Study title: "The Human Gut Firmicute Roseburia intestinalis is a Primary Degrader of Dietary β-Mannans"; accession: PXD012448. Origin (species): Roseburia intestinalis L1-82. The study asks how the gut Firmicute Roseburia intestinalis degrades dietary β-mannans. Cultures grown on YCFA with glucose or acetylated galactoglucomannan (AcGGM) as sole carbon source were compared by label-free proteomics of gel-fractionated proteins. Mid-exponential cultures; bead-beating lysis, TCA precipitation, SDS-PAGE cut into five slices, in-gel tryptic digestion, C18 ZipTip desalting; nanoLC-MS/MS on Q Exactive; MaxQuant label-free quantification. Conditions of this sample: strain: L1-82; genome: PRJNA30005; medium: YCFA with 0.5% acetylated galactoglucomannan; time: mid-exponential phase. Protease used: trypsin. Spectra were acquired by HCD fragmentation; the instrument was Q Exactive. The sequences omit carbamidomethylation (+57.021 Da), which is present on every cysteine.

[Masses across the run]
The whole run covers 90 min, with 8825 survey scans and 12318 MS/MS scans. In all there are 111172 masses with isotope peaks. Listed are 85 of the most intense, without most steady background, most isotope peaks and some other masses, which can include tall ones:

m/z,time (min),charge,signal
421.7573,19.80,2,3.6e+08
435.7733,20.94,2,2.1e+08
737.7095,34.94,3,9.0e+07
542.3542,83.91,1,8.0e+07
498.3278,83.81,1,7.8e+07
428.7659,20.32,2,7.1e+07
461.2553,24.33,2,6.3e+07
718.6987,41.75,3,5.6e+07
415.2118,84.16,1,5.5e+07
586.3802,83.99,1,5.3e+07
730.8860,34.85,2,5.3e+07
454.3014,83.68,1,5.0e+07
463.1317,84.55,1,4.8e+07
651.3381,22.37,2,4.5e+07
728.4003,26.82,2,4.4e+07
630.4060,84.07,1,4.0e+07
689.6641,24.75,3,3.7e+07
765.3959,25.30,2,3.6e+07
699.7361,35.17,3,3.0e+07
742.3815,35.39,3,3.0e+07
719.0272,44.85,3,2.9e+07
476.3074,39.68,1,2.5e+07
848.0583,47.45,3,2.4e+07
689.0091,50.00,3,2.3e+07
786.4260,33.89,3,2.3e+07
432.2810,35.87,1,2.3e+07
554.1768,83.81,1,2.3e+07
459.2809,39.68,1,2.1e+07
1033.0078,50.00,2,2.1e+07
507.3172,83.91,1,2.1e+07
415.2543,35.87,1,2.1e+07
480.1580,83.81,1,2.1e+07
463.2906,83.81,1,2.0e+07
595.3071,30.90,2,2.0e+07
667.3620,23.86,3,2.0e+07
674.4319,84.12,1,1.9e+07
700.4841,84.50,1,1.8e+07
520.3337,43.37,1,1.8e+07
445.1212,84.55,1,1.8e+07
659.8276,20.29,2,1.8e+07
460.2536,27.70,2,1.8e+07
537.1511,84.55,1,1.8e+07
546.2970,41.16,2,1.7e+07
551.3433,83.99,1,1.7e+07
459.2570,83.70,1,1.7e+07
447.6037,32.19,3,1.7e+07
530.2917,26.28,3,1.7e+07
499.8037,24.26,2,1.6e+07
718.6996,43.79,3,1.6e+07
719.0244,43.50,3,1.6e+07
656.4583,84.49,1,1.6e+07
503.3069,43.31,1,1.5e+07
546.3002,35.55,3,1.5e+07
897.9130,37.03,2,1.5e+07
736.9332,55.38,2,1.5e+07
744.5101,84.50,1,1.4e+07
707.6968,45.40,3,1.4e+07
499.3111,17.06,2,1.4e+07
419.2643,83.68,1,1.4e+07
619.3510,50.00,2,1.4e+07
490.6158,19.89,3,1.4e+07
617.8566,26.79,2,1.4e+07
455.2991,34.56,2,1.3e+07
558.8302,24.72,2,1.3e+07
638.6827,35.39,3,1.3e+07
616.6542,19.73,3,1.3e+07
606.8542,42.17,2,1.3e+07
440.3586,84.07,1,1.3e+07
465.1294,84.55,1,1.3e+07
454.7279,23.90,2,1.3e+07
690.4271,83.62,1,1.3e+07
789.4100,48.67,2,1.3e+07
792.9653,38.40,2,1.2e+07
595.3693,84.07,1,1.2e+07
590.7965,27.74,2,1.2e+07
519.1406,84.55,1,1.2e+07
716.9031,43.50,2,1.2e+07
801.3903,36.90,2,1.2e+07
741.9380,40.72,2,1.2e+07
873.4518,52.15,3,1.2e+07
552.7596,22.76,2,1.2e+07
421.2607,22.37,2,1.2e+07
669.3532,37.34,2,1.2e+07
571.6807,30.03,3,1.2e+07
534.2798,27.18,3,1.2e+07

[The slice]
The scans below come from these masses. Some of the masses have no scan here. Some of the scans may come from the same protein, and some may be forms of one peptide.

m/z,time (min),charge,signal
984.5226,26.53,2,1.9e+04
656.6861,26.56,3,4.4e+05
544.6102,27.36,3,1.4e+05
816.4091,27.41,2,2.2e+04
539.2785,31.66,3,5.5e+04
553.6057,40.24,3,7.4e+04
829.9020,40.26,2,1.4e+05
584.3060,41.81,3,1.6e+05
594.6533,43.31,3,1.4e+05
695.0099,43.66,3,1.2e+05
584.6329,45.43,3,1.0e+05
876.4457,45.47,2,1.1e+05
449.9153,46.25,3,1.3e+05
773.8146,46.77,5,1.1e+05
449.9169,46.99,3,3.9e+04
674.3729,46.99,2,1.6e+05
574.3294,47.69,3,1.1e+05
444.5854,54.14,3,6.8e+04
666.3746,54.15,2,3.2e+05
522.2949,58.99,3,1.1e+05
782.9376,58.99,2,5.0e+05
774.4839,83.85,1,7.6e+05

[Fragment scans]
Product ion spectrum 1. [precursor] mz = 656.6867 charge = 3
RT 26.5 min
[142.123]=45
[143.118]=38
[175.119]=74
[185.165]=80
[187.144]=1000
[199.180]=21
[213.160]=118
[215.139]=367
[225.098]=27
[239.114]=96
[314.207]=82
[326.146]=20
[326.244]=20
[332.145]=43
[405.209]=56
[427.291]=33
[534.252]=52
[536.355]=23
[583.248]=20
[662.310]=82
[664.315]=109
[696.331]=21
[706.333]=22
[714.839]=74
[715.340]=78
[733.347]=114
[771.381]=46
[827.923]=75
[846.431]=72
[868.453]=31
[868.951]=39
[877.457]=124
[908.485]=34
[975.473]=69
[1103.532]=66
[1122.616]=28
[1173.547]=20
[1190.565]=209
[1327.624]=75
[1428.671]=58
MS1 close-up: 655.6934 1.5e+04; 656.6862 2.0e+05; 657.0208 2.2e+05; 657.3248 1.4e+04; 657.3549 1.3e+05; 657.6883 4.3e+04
Peak assignments:
175.119,y1 +R
405.209,y3 +TE
534.252,y4 +E
662.310,y5 +Q
733.347,y6 +A
846.431,y7 +L
975.473,y8 +E
1103.532,y9 +Q
1190.565,y10 +S
1327.624,y11 +H
664.315,y11²⁺
1428.671,y12 +T
714.839,y12²⁺
771.381,y13²⁺ +I
827.923,y14²⁺ +L
877.457,y15²⁺ +V
215.139,b2 +TI
314.207,b3 +V
427.291,b4 +L
1122.616,b10
715.340,y6-H2O
1173.547,y10-NH3
868.453,y15-H2O²⁺
868.951,y15-NH3²⁺
187.144,a2
185.165,int. IV-CO
213.160,int. IV
225.098,int. HS
239.114,int. TH
326.146,int. THS
326.244,int. IVL
Leading candidate: TIVLITHSQELAQETER [very strong]

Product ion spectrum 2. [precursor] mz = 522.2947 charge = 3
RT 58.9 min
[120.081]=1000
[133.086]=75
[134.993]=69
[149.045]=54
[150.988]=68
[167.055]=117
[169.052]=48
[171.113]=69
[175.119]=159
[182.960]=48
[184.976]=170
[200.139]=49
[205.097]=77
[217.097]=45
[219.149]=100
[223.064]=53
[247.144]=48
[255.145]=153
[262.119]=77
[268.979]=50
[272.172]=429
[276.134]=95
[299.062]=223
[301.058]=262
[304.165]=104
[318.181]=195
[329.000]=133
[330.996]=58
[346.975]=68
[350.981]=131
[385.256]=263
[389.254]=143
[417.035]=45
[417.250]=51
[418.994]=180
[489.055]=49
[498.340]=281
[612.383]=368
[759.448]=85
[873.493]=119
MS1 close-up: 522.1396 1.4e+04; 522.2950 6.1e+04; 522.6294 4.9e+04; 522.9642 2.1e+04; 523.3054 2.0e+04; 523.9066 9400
Peak assignments:
175.119,y1 +R
272.172,y2 +P
385.256,y3 +L
498.340,y4 +L
612.383,y5 +N
759.448,y6 +F
873.493,y7 +N
171.113,b2 +IG
318.181,b3 +F
417.250,b4 +V
255.145,y2-NH3
389.254,a4
205.097,int. GF
219.149,int. FV-CO
247.144,int. FV
262.119,int. NF
276.134,int. FQ
304.165,int. GFV
120.081,F immonium
Leading candidate: IGFVFQNFNLLPR [very strong]

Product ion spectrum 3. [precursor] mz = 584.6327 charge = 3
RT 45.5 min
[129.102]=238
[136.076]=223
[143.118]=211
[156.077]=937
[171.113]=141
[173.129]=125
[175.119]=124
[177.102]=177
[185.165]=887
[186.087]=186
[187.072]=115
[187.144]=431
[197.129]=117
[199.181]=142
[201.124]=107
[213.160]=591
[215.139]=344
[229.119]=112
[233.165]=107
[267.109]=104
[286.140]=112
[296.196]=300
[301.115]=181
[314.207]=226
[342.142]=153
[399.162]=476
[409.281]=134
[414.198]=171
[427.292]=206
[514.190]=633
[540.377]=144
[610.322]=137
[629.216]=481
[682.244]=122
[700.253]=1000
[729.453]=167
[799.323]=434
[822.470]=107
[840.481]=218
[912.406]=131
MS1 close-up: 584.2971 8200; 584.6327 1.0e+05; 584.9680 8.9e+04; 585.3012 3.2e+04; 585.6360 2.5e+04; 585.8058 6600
Peak assignments:
156.077,y1 +H
342.142,y3 +GE
399.162,y4 +G
514.190,y5 +N(deam)
629.216,y6 +D
700.253,y7 +A
799.323,y8 +V
912.406,y9 +I
213.160,b2 +IV
314.207,b3 +T
427.292,b4 +L
540.377,b5 +L
840.481,b8 +DGQ
267.109,y2-H2O
682.244,y7-H2O
296.196,b3-H2O
409.281,b4-H2O
822.470,b8-H2O
185.165,a2
143.118,int. VA-CO
171.113,int. VA
173.129,int. VT-CO
186.087,int. GQ
187.072,int. AD
187.144,int. TL-CO
197.129,int. TL-H2O
201.124,int. VT
215.139,int. TL
229.119,int. LD
286.140,int. LDG
301.115,int. DGQ
414.198,int. LDGQ
Leading candidate: IVTLLDGQIVADN(deam)GGEH [very strong]

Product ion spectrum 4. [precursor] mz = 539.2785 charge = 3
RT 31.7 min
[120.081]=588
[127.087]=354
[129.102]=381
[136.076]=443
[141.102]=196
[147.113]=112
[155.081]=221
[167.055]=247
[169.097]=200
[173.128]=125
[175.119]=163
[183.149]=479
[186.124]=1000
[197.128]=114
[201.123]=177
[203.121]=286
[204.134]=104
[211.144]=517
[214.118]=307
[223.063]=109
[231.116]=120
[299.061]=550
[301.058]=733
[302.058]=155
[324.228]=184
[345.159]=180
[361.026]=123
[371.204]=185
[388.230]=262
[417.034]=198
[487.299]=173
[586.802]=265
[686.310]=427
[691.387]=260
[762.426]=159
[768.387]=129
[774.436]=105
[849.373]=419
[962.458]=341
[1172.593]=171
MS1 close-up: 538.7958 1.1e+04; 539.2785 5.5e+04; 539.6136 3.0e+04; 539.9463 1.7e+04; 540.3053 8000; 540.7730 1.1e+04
Peak assignments:
147.113,y1 +K
371.204,y3 +HS
686.310,y6 +GEE
849.373,y7 +Y
962.458,y8 +L
1172.593,y10 +PL
586.802,y10²⁺
214.118,b2 +NV
345.159,b3 +M
129.102,y1-H2O
186.124,a2
324.228,int. PLL
136.076,Y immonium
Leading candidate: NVMVPLLYGEEHSK [very strong]

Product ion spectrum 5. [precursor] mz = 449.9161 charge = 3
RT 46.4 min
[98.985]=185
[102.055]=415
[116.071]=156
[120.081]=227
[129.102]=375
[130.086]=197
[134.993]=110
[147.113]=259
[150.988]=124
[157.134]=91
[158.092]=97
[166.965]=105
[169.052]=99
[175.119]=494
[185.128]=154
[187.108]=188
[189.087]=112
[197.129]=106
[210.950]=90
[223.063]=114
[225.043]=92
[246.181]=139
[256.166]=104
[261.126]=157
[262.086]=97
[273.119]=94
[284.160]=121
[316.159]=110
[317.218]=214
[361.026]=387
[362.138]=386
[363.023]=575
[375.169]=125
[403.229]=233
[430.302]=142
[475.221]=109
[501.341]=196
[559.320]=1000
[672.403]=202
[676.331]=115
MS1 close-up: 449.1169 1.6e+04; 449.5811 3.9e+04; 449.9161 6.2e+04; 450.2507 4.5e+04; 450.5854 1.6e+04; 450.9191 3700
Peak assignments:
175.119,y1 +R
403.229,y3 +LD
559.320,y5 +GV
672.403,y6 +I
189.087,b2 +ST
676.331,b6
158.092,y1-NH3
273.119,y2-NH3
284.160,b3-H2O
375.169,int. LM(ox)N
Leading candidate: STLM(ox)NIIGVLDR [strong]
Further peaks fit a co-eluting peptide: DVM(ox)LEIEAIAVK (3+), giving y1 147.113, y2 246.181, y3 317.218, b3 362.138, y4 430.302, b4 475.221, y5 501.341

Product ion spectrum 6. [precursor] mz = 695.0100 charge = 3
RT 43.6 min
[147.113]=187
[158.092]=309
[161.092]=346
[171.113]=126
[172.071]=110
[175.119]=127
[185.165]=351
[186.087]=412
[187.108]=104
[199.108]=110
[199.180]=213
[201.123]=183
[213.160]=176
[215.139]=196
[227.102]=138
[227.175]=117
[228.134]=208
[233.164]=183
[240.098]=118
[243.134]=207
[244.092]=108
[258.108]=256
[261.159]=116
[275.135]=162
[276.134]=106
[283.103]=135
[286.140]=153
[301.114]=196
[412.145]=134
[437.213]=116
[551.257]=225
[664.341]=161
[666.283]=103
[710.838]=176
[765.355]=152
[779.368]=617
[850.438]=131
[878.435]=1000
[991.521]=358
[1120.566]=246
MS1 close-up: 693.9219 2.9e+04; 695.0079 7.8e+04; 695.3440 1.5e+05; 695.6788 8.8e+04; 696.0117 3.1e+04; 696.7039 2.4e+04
Peak assignments:
147.113,y1 +K
551.257,y5
664.341,y6 +I
Leading candidate: EASSSECVAKLKEIGMTDK [very weak] / DRQHEIVEKSDLMPEEK [very weak]

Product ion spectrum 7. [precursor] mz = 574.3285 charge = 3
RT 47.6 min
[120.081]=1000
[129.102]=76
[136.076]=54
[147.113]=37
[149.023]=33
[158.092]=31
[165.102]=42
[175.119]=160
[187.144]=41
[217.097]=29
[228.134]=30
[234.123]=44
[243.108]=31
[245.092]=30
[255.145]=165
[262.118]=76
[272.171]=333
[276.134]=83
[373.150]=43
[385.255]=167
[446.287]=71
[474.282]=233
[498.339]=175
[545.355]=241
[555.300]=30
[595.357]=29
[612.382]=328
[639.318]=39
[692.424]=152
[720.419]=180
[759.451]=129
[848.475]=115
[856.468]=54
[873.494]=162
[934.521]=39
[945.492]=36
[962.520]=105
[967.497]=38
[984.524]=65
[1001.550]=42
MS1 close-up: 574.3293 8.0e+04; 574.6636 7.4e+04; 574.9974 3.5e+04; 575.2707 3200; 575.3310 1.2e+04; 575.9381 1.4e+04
Against scan 2, the neutral mass is about 156.10 Da heavier. The peaks in common include that scan's y1, y2, y3, y4, y5, y6 and y7. Shifted by that mass: that scan's b3 to 474.282 (b4 here).
Peak assignments:
175.119,y1 +R
272.171,y2 +P
385.255,y3 +L
498.339,y4 +L
612.382,y5 +N
759.451,y6 +F
873.494,y7 +N
1001.550,y8 +Q
474.282,b4
720.419,b6 +VF
848.475,b7 +Q
962.520,b8 +N
555.300,b9²⁺ +F
158.092,y1-NH3
255.145,y2-NH3
595.357,y5-NH3
856.468,y7-NH3
984.524,y8-NH3
945.492,b8-NH3
446.287,a4
692.424,a6
934.521,a8
228.134,int. NL
234.123,int. NF-CO
243.108,int. QN
262.118,int. NF
276.134,int. FQ
120.081,F immonium
Leading candidate: RIGFVFQNFNLLPR [very strong]

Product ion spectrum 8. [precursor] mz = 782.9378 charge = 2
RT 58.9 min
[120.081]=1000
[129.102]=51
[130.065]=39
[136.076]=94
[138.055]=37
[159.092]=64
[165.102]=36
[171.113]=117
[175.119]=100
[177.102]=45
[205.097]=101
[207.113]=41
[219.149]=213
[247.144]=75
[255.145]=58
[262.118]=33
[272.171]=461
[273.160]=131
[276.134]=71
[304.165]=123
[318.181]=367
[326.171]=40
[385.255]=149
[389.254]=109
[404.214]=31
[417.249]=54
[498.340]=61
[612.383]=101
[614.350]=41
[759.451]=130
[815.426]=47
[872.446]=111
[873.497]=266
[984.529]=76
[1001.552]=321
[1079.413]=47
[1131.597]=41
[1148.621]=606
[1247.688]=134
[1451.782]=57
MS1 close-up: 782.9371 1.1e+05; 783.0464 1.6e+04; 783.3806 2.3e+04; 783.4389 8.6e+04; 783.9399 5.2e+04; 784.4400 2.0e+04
Same neutral mass as scan 2, at another charge and at about the same time. Recurring here: scan 2's b4, y1, y2, y3, y4, y5, y6 and y7.
Peak assignments:
175.119,y1 +R
272.171,y2 +P
385.255,y3 +L
498.340,y4 +L
612.383,y5 +N
759.451,y6 +F
873.497,y7 +N
1001.552,y8 +Q
1148.621,y9 +F
1247.688,y10 +V
1451.782,y12 +GF
171.113,b2 +IG
318.181,b3 +F
417.249,b4 +V
255.145,y2-NH3
984.529,y8-NH3
1131.597,y9-NH3
389.254,a4
177.102,int. GF-CO
205.097,int. GF
219.149,int. FV-CO
247.144,int. FV
262.118,int. NF
276.134,int. FQ
304.165,int. GFV
120.081,F immonium
Leading candidate: IGFVFQNFNLLPR [very strong]
Further peaks fit a co-eluting peptide: AM(ox)EEFGPDWIVAIGGGSPIDAAK (3+), giving y4 404.214, y6 614.350, y9 815.426, y10 872.446, b9 1079.413

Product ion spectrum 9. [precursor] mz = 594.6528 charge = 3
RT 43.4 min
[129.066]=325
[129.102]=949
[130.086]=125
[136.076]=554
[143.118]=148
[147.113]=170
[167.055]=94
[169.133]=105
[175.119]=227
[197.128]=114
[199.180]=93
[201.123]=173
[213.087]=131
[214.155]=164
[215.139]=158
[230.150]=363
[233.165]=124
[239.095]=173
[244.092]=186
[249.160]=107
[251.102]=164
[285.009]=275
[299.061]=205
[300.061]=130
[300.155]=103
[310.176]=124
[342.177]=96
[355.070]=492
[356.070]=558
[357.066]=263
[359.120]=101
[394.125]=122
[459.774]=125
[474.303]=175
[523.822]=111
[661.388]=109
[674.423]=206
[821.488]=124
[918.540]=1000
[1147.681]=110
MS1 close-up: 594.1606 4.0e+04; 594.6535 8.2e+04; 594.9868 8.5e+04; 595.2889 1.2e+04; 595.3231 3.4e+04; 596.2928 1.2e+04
Peak assignments:
175.119,y1 +R
474.303,y4 +SVL
674.423,y6 +SL
821.488,y7 +F
918.540,y8 +P
459.774,y8²⁺
523.822,y9²⁺ +K
1147.681,y10 +T
129.066,b2 +GA
244.092,b3 +D
359.120,b4 +D
394.125,int. DDY
136.076,Y immonium
Leading candidate: GADDYITKPFSLSVLR [very strong]

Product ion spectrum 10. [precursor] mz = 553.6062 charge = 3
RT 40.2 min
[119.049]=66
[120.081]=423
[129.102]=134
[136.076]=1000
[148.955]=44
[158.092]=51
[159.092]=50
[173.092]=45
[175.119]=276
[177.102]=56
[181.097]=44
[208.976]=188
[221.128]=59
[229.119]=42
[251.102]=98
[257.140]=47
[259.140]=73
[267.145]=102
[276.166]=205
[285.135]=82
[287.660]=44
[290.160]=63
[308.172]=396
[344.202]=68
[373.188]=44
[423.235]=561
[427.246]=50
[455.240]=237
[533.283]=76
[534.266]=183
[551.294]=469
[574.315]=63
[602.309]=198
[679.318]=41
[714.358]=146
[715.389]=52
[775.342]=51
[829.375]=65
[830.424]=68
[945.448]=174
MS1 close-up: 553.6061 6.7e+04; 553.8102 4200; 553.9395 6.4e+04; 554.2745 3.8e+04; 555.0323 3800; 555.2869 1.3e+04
Peak assignments:
175.119,y1 +R
276.166,y2 +T
423.235,y3 +F
551.294,y4 +Q
714.358,y5 +Y
308.172,b3 +AVH
455.240,b4 +F
602.309,b5 +F
715.389,b6 +L
830.424,b7 +D
945.448,b8 +D
158.092,y1-NH3
259.140,y2-NH3
533.283,y4-H2O
534.266,y4-NH3
267.145,y4-H2O²⁺
290.160,b3-H2O
427.246,a4
574.315,a5
229.119,int. LD
257.140,int. HF-CO
285.135,int. HF
120.081,F immonium
136.076,Y immonium
Leading candidate: AVHFFLDDYQFTR [very strong]

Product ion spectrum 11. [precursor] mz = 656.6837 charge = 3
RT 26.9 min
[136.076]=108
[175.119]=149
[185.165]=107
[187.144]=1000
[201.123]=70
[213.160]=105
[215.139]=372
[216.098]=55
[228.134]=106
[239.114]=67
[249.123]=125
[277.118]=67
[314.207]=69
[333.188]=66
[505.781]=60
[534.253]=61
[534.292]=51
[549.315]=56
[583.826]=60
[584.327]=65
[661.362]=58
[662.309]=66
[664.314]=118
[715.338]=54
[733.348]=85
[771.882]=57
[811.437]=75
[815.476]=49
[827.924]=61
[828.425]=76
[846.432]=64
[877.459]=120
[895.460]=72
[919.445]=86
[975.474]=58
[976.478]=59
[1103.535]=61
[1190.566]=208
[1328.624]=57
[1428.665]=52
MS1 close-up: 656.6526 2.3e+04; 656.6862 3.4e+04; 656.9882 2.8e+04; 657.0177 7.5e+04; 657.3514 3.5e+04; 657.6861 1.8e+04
The same precursor as scan 1 and at about the same time. Recurring here: that scan's y7, y8, y9, y10, y11²⁺, y12, y14²⁺ and y15²⁺.
Peak assignments:
175.119,y1 +R
534.253,y4 +ETE
662.309,y5 +Q
733.348,y6 +A
846.432,y7 +L
975.474,y8 +E
1103.535,y9 +Q
1190.566,y10 +S
664.314,y11²⁺ +H
1428.665,y12 +T
827.924,y14²⁺ +LI
877.459,y15²⁺ +V
215.139,b2 +TI
314.207,b3 +V
715.338,y6-H2O
828.425,y7-H2O
187.144,a2
185.165,int. IV-CO
213.160,int. IV
216.098,int. SQ
239.114,int. TH
976.478,y8 13C
Leading candidate: TIVLITHSQELAQETER [very strong]

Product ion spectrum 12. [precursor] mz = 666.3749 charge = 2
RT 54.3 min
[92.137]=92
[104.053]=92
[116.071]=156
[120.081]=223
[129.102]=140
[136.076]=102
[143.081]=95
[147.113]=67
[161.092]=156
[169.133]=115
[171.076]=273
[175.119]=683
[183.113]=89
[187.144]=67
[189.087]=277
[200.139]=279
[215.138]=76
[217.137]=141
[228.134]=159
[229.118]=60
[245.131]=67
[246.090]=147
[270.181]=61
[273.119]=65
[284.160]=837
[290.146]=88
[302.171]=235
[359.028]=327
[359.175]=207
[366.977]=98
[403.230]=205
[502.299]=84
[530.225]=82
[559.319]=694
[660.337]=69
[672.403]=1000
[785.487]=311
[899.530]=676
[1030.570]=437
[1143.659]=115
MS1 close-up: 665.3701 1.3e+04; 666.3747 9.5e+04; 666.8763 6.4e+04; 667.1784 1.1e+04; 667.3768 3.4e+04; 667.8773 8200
Compared with scan 5, this peptide measures about 15.99 Da lighter. Recurring here: scan 5's b2, y1, y3, y5 and y6. Moved by the same mass: scan 5's b6 to 660.337.
Peak assignments:
175.119,y1 +R
290.146,y2 +D
403.230,y3 +L
502.299,y4 +V
559.319,y5 +G
672.403,y6 +I
785.487,y7 +I
899.530,y8 +N
1030.570,y9 +M
1143.659,y10 +L
189.087,b2 +ST
302.171,b3 +L
660.337,b6 +MNI
273.119,y2-NH3
171.076,b2-H2O
284.160,b3-H2O
530.225,b5-NH3
161.092,a2
187.144,int. TL-CO
200.139,int. NI-CO
215.138,int. TL
217.137,int. LM-CO
228.134,int. NI
229.118,int. LD
245.131,int. LM
246.090,int. MN
270.181,int. IGV
359.175,int. LMN
104.053,M immonium
Leading candidate: STLMNIIGVLDR [very strong]

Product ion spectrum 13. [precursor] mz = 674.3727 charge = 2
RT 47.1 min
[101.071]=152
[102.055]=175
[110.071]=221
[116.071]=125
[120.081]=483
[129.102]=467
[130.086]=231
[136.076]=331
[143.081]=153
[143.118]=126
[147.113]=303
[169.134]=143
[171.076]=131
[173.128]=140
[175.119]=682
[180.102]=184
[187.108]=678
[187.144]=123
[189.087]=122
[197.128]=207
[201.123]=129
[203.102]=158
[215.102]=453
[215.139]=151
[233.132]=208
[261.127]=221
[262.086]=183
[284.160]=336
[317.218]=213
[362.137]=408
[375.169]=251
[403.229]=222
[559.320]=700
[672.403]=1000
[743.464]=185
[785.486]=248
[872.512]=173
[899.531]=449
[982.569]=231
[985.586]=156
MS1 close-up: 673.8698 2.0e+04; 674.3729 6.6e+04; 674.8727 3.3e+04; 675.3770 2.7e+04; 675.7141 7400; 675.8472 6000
Same neutral mass as scan 5, in a different charge state. Recurring here: that scan's b2, y1, y3, y5 and y6.
Peak assignments:
175.119,y1 +R
403.229,y3 +LD
559.320,y5 +GV
672.403,y6 +I
785.486,y7 +I
899.531,y8 +N
189.087,b2 +ST
982.569,y9-CH4SO
171.076,b2-H2O
284.160,b3-H2O
375.169,int. LM(ox)N
Leading candidate: STLM(ox)NIIGVLDR [very strong]
Further peaks fit a co-eluting peptide: DVM(ox)LEIEAIAVK (2+), giving y1 147.113, b2 215.102, y3 317.218, b3 362.137, y7 743.464, y8 872.512, y9 985.586

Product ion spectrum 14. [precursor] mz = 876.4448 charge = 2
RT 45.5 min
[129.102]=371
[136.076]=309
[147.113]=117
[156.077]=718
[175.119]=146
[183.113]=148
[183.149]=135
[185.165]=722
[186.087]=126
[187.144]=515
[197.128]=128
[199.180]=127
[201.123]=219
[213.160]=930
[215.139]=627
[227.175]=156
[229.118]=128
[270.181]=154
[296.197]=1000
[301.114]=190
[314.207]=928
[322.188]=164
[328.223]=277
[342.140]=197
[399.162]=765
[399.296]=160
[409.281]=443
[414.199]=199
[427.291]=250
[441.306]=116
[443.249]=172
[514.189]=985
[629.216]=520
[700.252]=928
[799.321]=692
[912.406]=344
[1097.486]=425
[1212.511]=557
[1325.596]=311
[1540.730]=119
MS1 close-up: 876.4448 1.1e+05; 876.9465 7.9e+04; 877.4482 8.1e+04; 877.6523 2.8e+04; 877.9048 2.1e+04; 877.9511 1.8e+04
Same neutral mass as scan 3, in a different charge state and at about the same time. Shared peaks include that scan's y1, y3, y4, y5, y6, y7, y8 and y9.
Peak assignments:
156.077,y1 +H
342.140,y3 +GE
399.162,y4 +G
514.189,y5 +N(deam)
629.216,y6 +D
700.252,y7 +A
799.321,y8 +V
912.406,y9 +I
1097.486,y11 +GQ
1212.511,y12 +D
1325.596,y13 +L
213.160,b2 +IV
314.207,b3 +T
427.291,b4 +L
296.197,b3-H2O
409.281,b4-H2O
185.165,a2
399.296,a4
183.113,int. VT-H2O
186.087,int. GQ
187.144,int. TL-CO
197.128,int. TL-H2O
199.180,int. LL-CO
201.123,int. VT
215.139,int. TL
227.175,int. LL
229.118,int. LD
301.114,int. DGQ
328.223,int. TLL
414.199,int. LDGQ
443.249,int. TLLD
Leading candidate: IVTLLDGQIVADN(deam)GGEH [very strong]

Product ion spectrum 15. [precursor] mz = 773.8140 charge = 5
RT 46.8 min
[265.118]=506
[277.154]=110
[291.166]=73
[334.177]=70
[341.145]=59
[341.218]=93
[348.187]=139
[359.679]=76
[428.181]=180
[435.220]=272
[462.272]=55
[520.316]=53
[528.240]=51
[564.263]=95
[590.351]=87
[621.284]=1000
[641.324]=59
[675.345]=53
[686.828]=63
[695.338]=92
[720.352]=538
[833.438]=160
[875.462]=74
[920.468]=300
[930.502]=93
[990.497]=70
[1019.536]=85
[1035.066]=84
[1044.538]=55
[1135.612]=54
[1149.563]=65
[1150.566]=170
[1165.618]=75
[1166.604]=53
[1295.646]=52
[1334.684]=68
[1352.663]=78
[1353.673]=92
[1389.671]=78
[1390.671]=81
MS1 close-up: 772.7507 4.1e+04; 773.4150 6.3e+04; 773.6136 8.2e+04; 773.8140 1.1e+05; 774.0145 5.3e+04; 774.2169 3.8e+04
Peak assignments:
291.166,y3 +SGK
348.187,y4 +G
435.220,y5 +S
564.263,y6 +E
621.284,y7 +G
720.352,y8 +V
833.438,y9 +I
920.468,y10 +S
1019.536,y11 +V
1166.604,y12 +F
1295.646,y13 +E
1352.663,y14 +G
265.118,b2 +TY
428.181,b3 +Y
277.154,int. YL
334.177,int. YLG
341.145,int. PNE
341.218,int. INL
462.272,int. YLGK
1353.673,y14 13C
Leading candidate: TYYLGKPNELEILHGINLTVNKGEFVSIVGESGSGK via the M+2 peak [moderate] / TYYLGKPNELEILHGINLTVN(deam)KGEFVSIVGESGSGK via the M+1 peak [very weak]

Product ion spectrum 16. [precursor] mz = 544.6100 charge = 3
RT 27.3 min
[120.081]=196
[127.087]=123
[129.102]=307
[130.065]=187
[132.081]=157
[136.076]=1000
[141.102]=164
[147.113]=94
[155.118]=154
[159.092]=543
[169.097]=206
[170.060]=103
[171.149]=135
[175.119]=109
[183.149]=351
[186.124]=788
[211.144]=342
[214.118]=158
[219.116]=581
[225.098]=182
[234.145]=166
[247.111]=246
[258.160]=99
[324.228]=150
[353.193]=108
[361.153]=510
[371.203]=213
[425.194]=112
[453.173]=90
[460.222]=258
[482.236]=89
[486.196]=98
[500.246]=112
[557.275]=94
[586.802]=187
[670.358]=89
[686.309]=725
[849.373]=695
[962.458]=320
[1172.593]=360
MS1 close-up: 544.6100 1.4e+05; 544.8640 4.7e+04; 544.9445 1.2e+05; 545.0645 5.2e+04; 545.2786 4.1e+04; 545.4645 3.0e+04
Against scan 4, this peptide measures about 15.99 Da heavier. Shared peaks include that scan's b2, y1, y3, y6, y7, y8, y10 and y10²⁺. Moved by the same mass: scan 4's b3 to 361.153.
Peak assignments:
147.113,y1 +K
234.145,y2 +S
371.203,y3 +H
500.246,y4 +E
686.309,y6 +GE
849.373,y7 +Y
425.194,y7²⁺
962.458,y8 +L
1172.593,y10 +PL
586.802,y10²⁺
214.118,b2 +NV
361.153,b3 +M(ox)
460.222,b4 +V
557.275,b5 +P
670.358,b6 +L
129.102,y1-H2O
353.193,y3-H2O
482.236,y4-H2O
186.124,a2
183.149,int. PL-CO
211.144,int. PL
219.116,int. VM(ox)-CO
225.098,int. HS
247.111,int. VM(ox)
324.228,int. PLL
453.173,int. GEEH
136.076,Y immonium
Leading candidate: NVM(ox)VPLLYGEEHSK [very strong]

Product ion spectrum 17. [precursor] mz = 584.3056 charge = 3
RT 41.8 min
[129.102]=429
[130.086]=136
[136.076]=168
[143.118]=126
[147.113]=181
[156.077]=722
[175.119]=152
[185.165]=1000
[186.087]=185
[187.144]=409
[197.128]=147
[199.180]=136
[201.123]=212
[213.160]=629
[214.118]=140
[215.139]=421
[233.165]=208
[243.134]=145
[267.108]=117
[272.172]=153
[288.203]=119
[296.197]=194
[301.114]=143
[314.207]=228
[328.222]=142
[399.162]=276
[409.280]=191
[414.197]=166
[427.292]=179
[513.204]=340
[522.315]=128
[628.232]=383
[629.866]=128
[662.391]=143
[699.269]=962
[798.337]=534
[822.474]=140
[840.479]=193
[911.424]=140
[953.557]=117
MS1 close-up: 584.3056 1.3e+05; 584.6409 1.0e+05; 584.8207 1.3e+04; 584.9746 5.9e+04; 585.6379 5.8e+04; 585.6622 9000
Against scan 14, this peptide measures about 0.98 Da lighter. Shared peaks include scan 14's b2, b3, b4, y1 and y4. Shifted by that mass: that scan's y5 to 513.204, y6 to 628.232, y7 to 699.269, y8 to 798.337, y9 to 911.424.
Peak assignments:
156.077,y1 +H
399.162,y4 +GGE
513.204,y5 +N
628.232,y6 +D
699.269,y7 +A
798.337,y8 +V
911.424,y9 +I
213.160,b2 +IV
314.207,b3 +T
427.292,b4 +L
840.479,b8
953.557,b9 +I
267.108,y2-H2O
296.197,b3-H2O
409.280,b4-H2O
822.474,b8-H2O
185.165,a2
186.087,int. GQ
187.144,int. TL-CO
197.128,int. TL-H2O
201.123,int. VT
215.139,int. TL
301.114,int. DGQ
328.222,int. TLL
414.197,int. LDGQ
Leading candidate: IVTLLDGQIVADNGGEH [very strong]

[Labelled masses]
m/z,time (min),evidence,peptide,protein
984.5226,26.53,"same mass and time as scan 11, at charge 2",TIVLITHSQELAQETER,ABC transporter ATP-binding protein YknY (A0AAQ2Z7F8)
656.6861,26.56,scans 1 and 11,TIVLITHSQELAQETER,ABC transporter ATP-binding protein YknY (A0AAQ2Z7F8)
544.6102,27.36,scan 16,NVM(ox)VPLLYGEEHSK,ABC transporter ATP-binding protein YknY (A0AAQ2Z7F8)
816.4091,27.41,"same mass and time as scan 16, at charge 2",NVM(ox)VPLLYGEEHSK,ABC transporter ATP-binding protein YknY (A0AAQ2Z7F8)
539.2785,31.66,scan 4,NVMVPLLYGEEHSK,ABC transporter ATP-binding protein YknY (A0AAQ2Z7F8)
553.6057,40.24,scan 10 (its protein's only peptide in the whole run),AVHFFLDDYQFTR,DUF4417 domain-containing protein (C7GC14) (rests on one peptide)
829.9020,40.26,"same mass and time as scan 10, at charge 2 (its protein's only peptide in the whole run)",AVHFFLDDYQFTR,DUF4417 domain-containing protein (C7GC14) (rests on one peptide)
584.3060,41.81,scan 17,IVTLLDGQIVADNGGEH,ABC transporter ATP-binding protein YknY (A0AAQ2Z7F8)
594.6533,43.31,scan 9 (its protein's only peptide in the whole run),GADDYITKPFSLSVLR,Stage 0 sporulation protein A homolog (C7GE14) (rests on one peptide)
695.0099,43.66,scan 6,EASSSECVAKLKEIGMTDK (only a guess),-
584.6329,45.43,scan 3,IVTLLDGQIVADN(deam)GGEH,ABC transporter ATP-binding protein YknY (A0AAQ2Z7F8)
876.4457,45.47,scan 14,IVTLLDGQIVADN(deam)GGEH,ABC transporter ATP-binding protein YknY (A0AAQ2Z7F8)
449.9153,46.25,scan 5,STLM(ox)NIIGVLDR,ABC transporter ATP-binding protein YknY (A0AAQ2Z7F8)
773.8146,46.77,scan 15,TYYLGKPNELEILHGINLTVNKGEFVSIVGESGSGK via the M+2 peak (uncertain),"ABC transporter ATP-binding protein YknY (A0AAQ2Z7F8), if the peptide is right"
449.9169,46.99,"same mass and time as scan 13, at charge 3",STLM(ox)NIIGVLDR,ABC transporter ATP-binding protein YknY (A0AAQ2Z7F8)
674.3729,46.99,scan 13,STLM(ox)NIIGVLDR,ABC transporter ATP-binding protein YknY (A0AAQ2Z7F8)
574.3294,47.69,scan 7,RIGFVFQNFNLLPR,ABC transporter ATP-binding protein YknY (A0AAQ2Z7F8)
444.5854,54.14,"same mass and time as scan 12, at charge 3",STLMNIIGVLDR,ABC transporter ATP-binding protein YknY (A0AAQ2Z7F8)
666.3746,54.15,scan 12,STLMNIIGVLDR,ABC transporter ATP-binding protein YknY (A0AAQ2Z7F8)
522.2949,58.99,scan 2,IGFVFQNFNLLPR,ABC transporter ATP-binding protein YknY (A0AAQ2Z7F8)
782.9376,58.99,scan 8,IGFVFQNFNLLPR,ABC transporter ATP-binding protein YknY (A0AAQ2Z7F8)
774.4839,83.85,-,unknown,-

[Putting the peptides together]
- Scans 1, 2, 3, 4, 5, 7, 8, 11, 12, 13, 14, 16 and 17: 6 peptides of ABC transporter ATP-binding protein YknY (yknY_4, A0AAQ2Z7F8). These scans cover residues 50-61, 89-102, 108-121 and 199-232 of its 232 residues. Scan 15 may belong here too.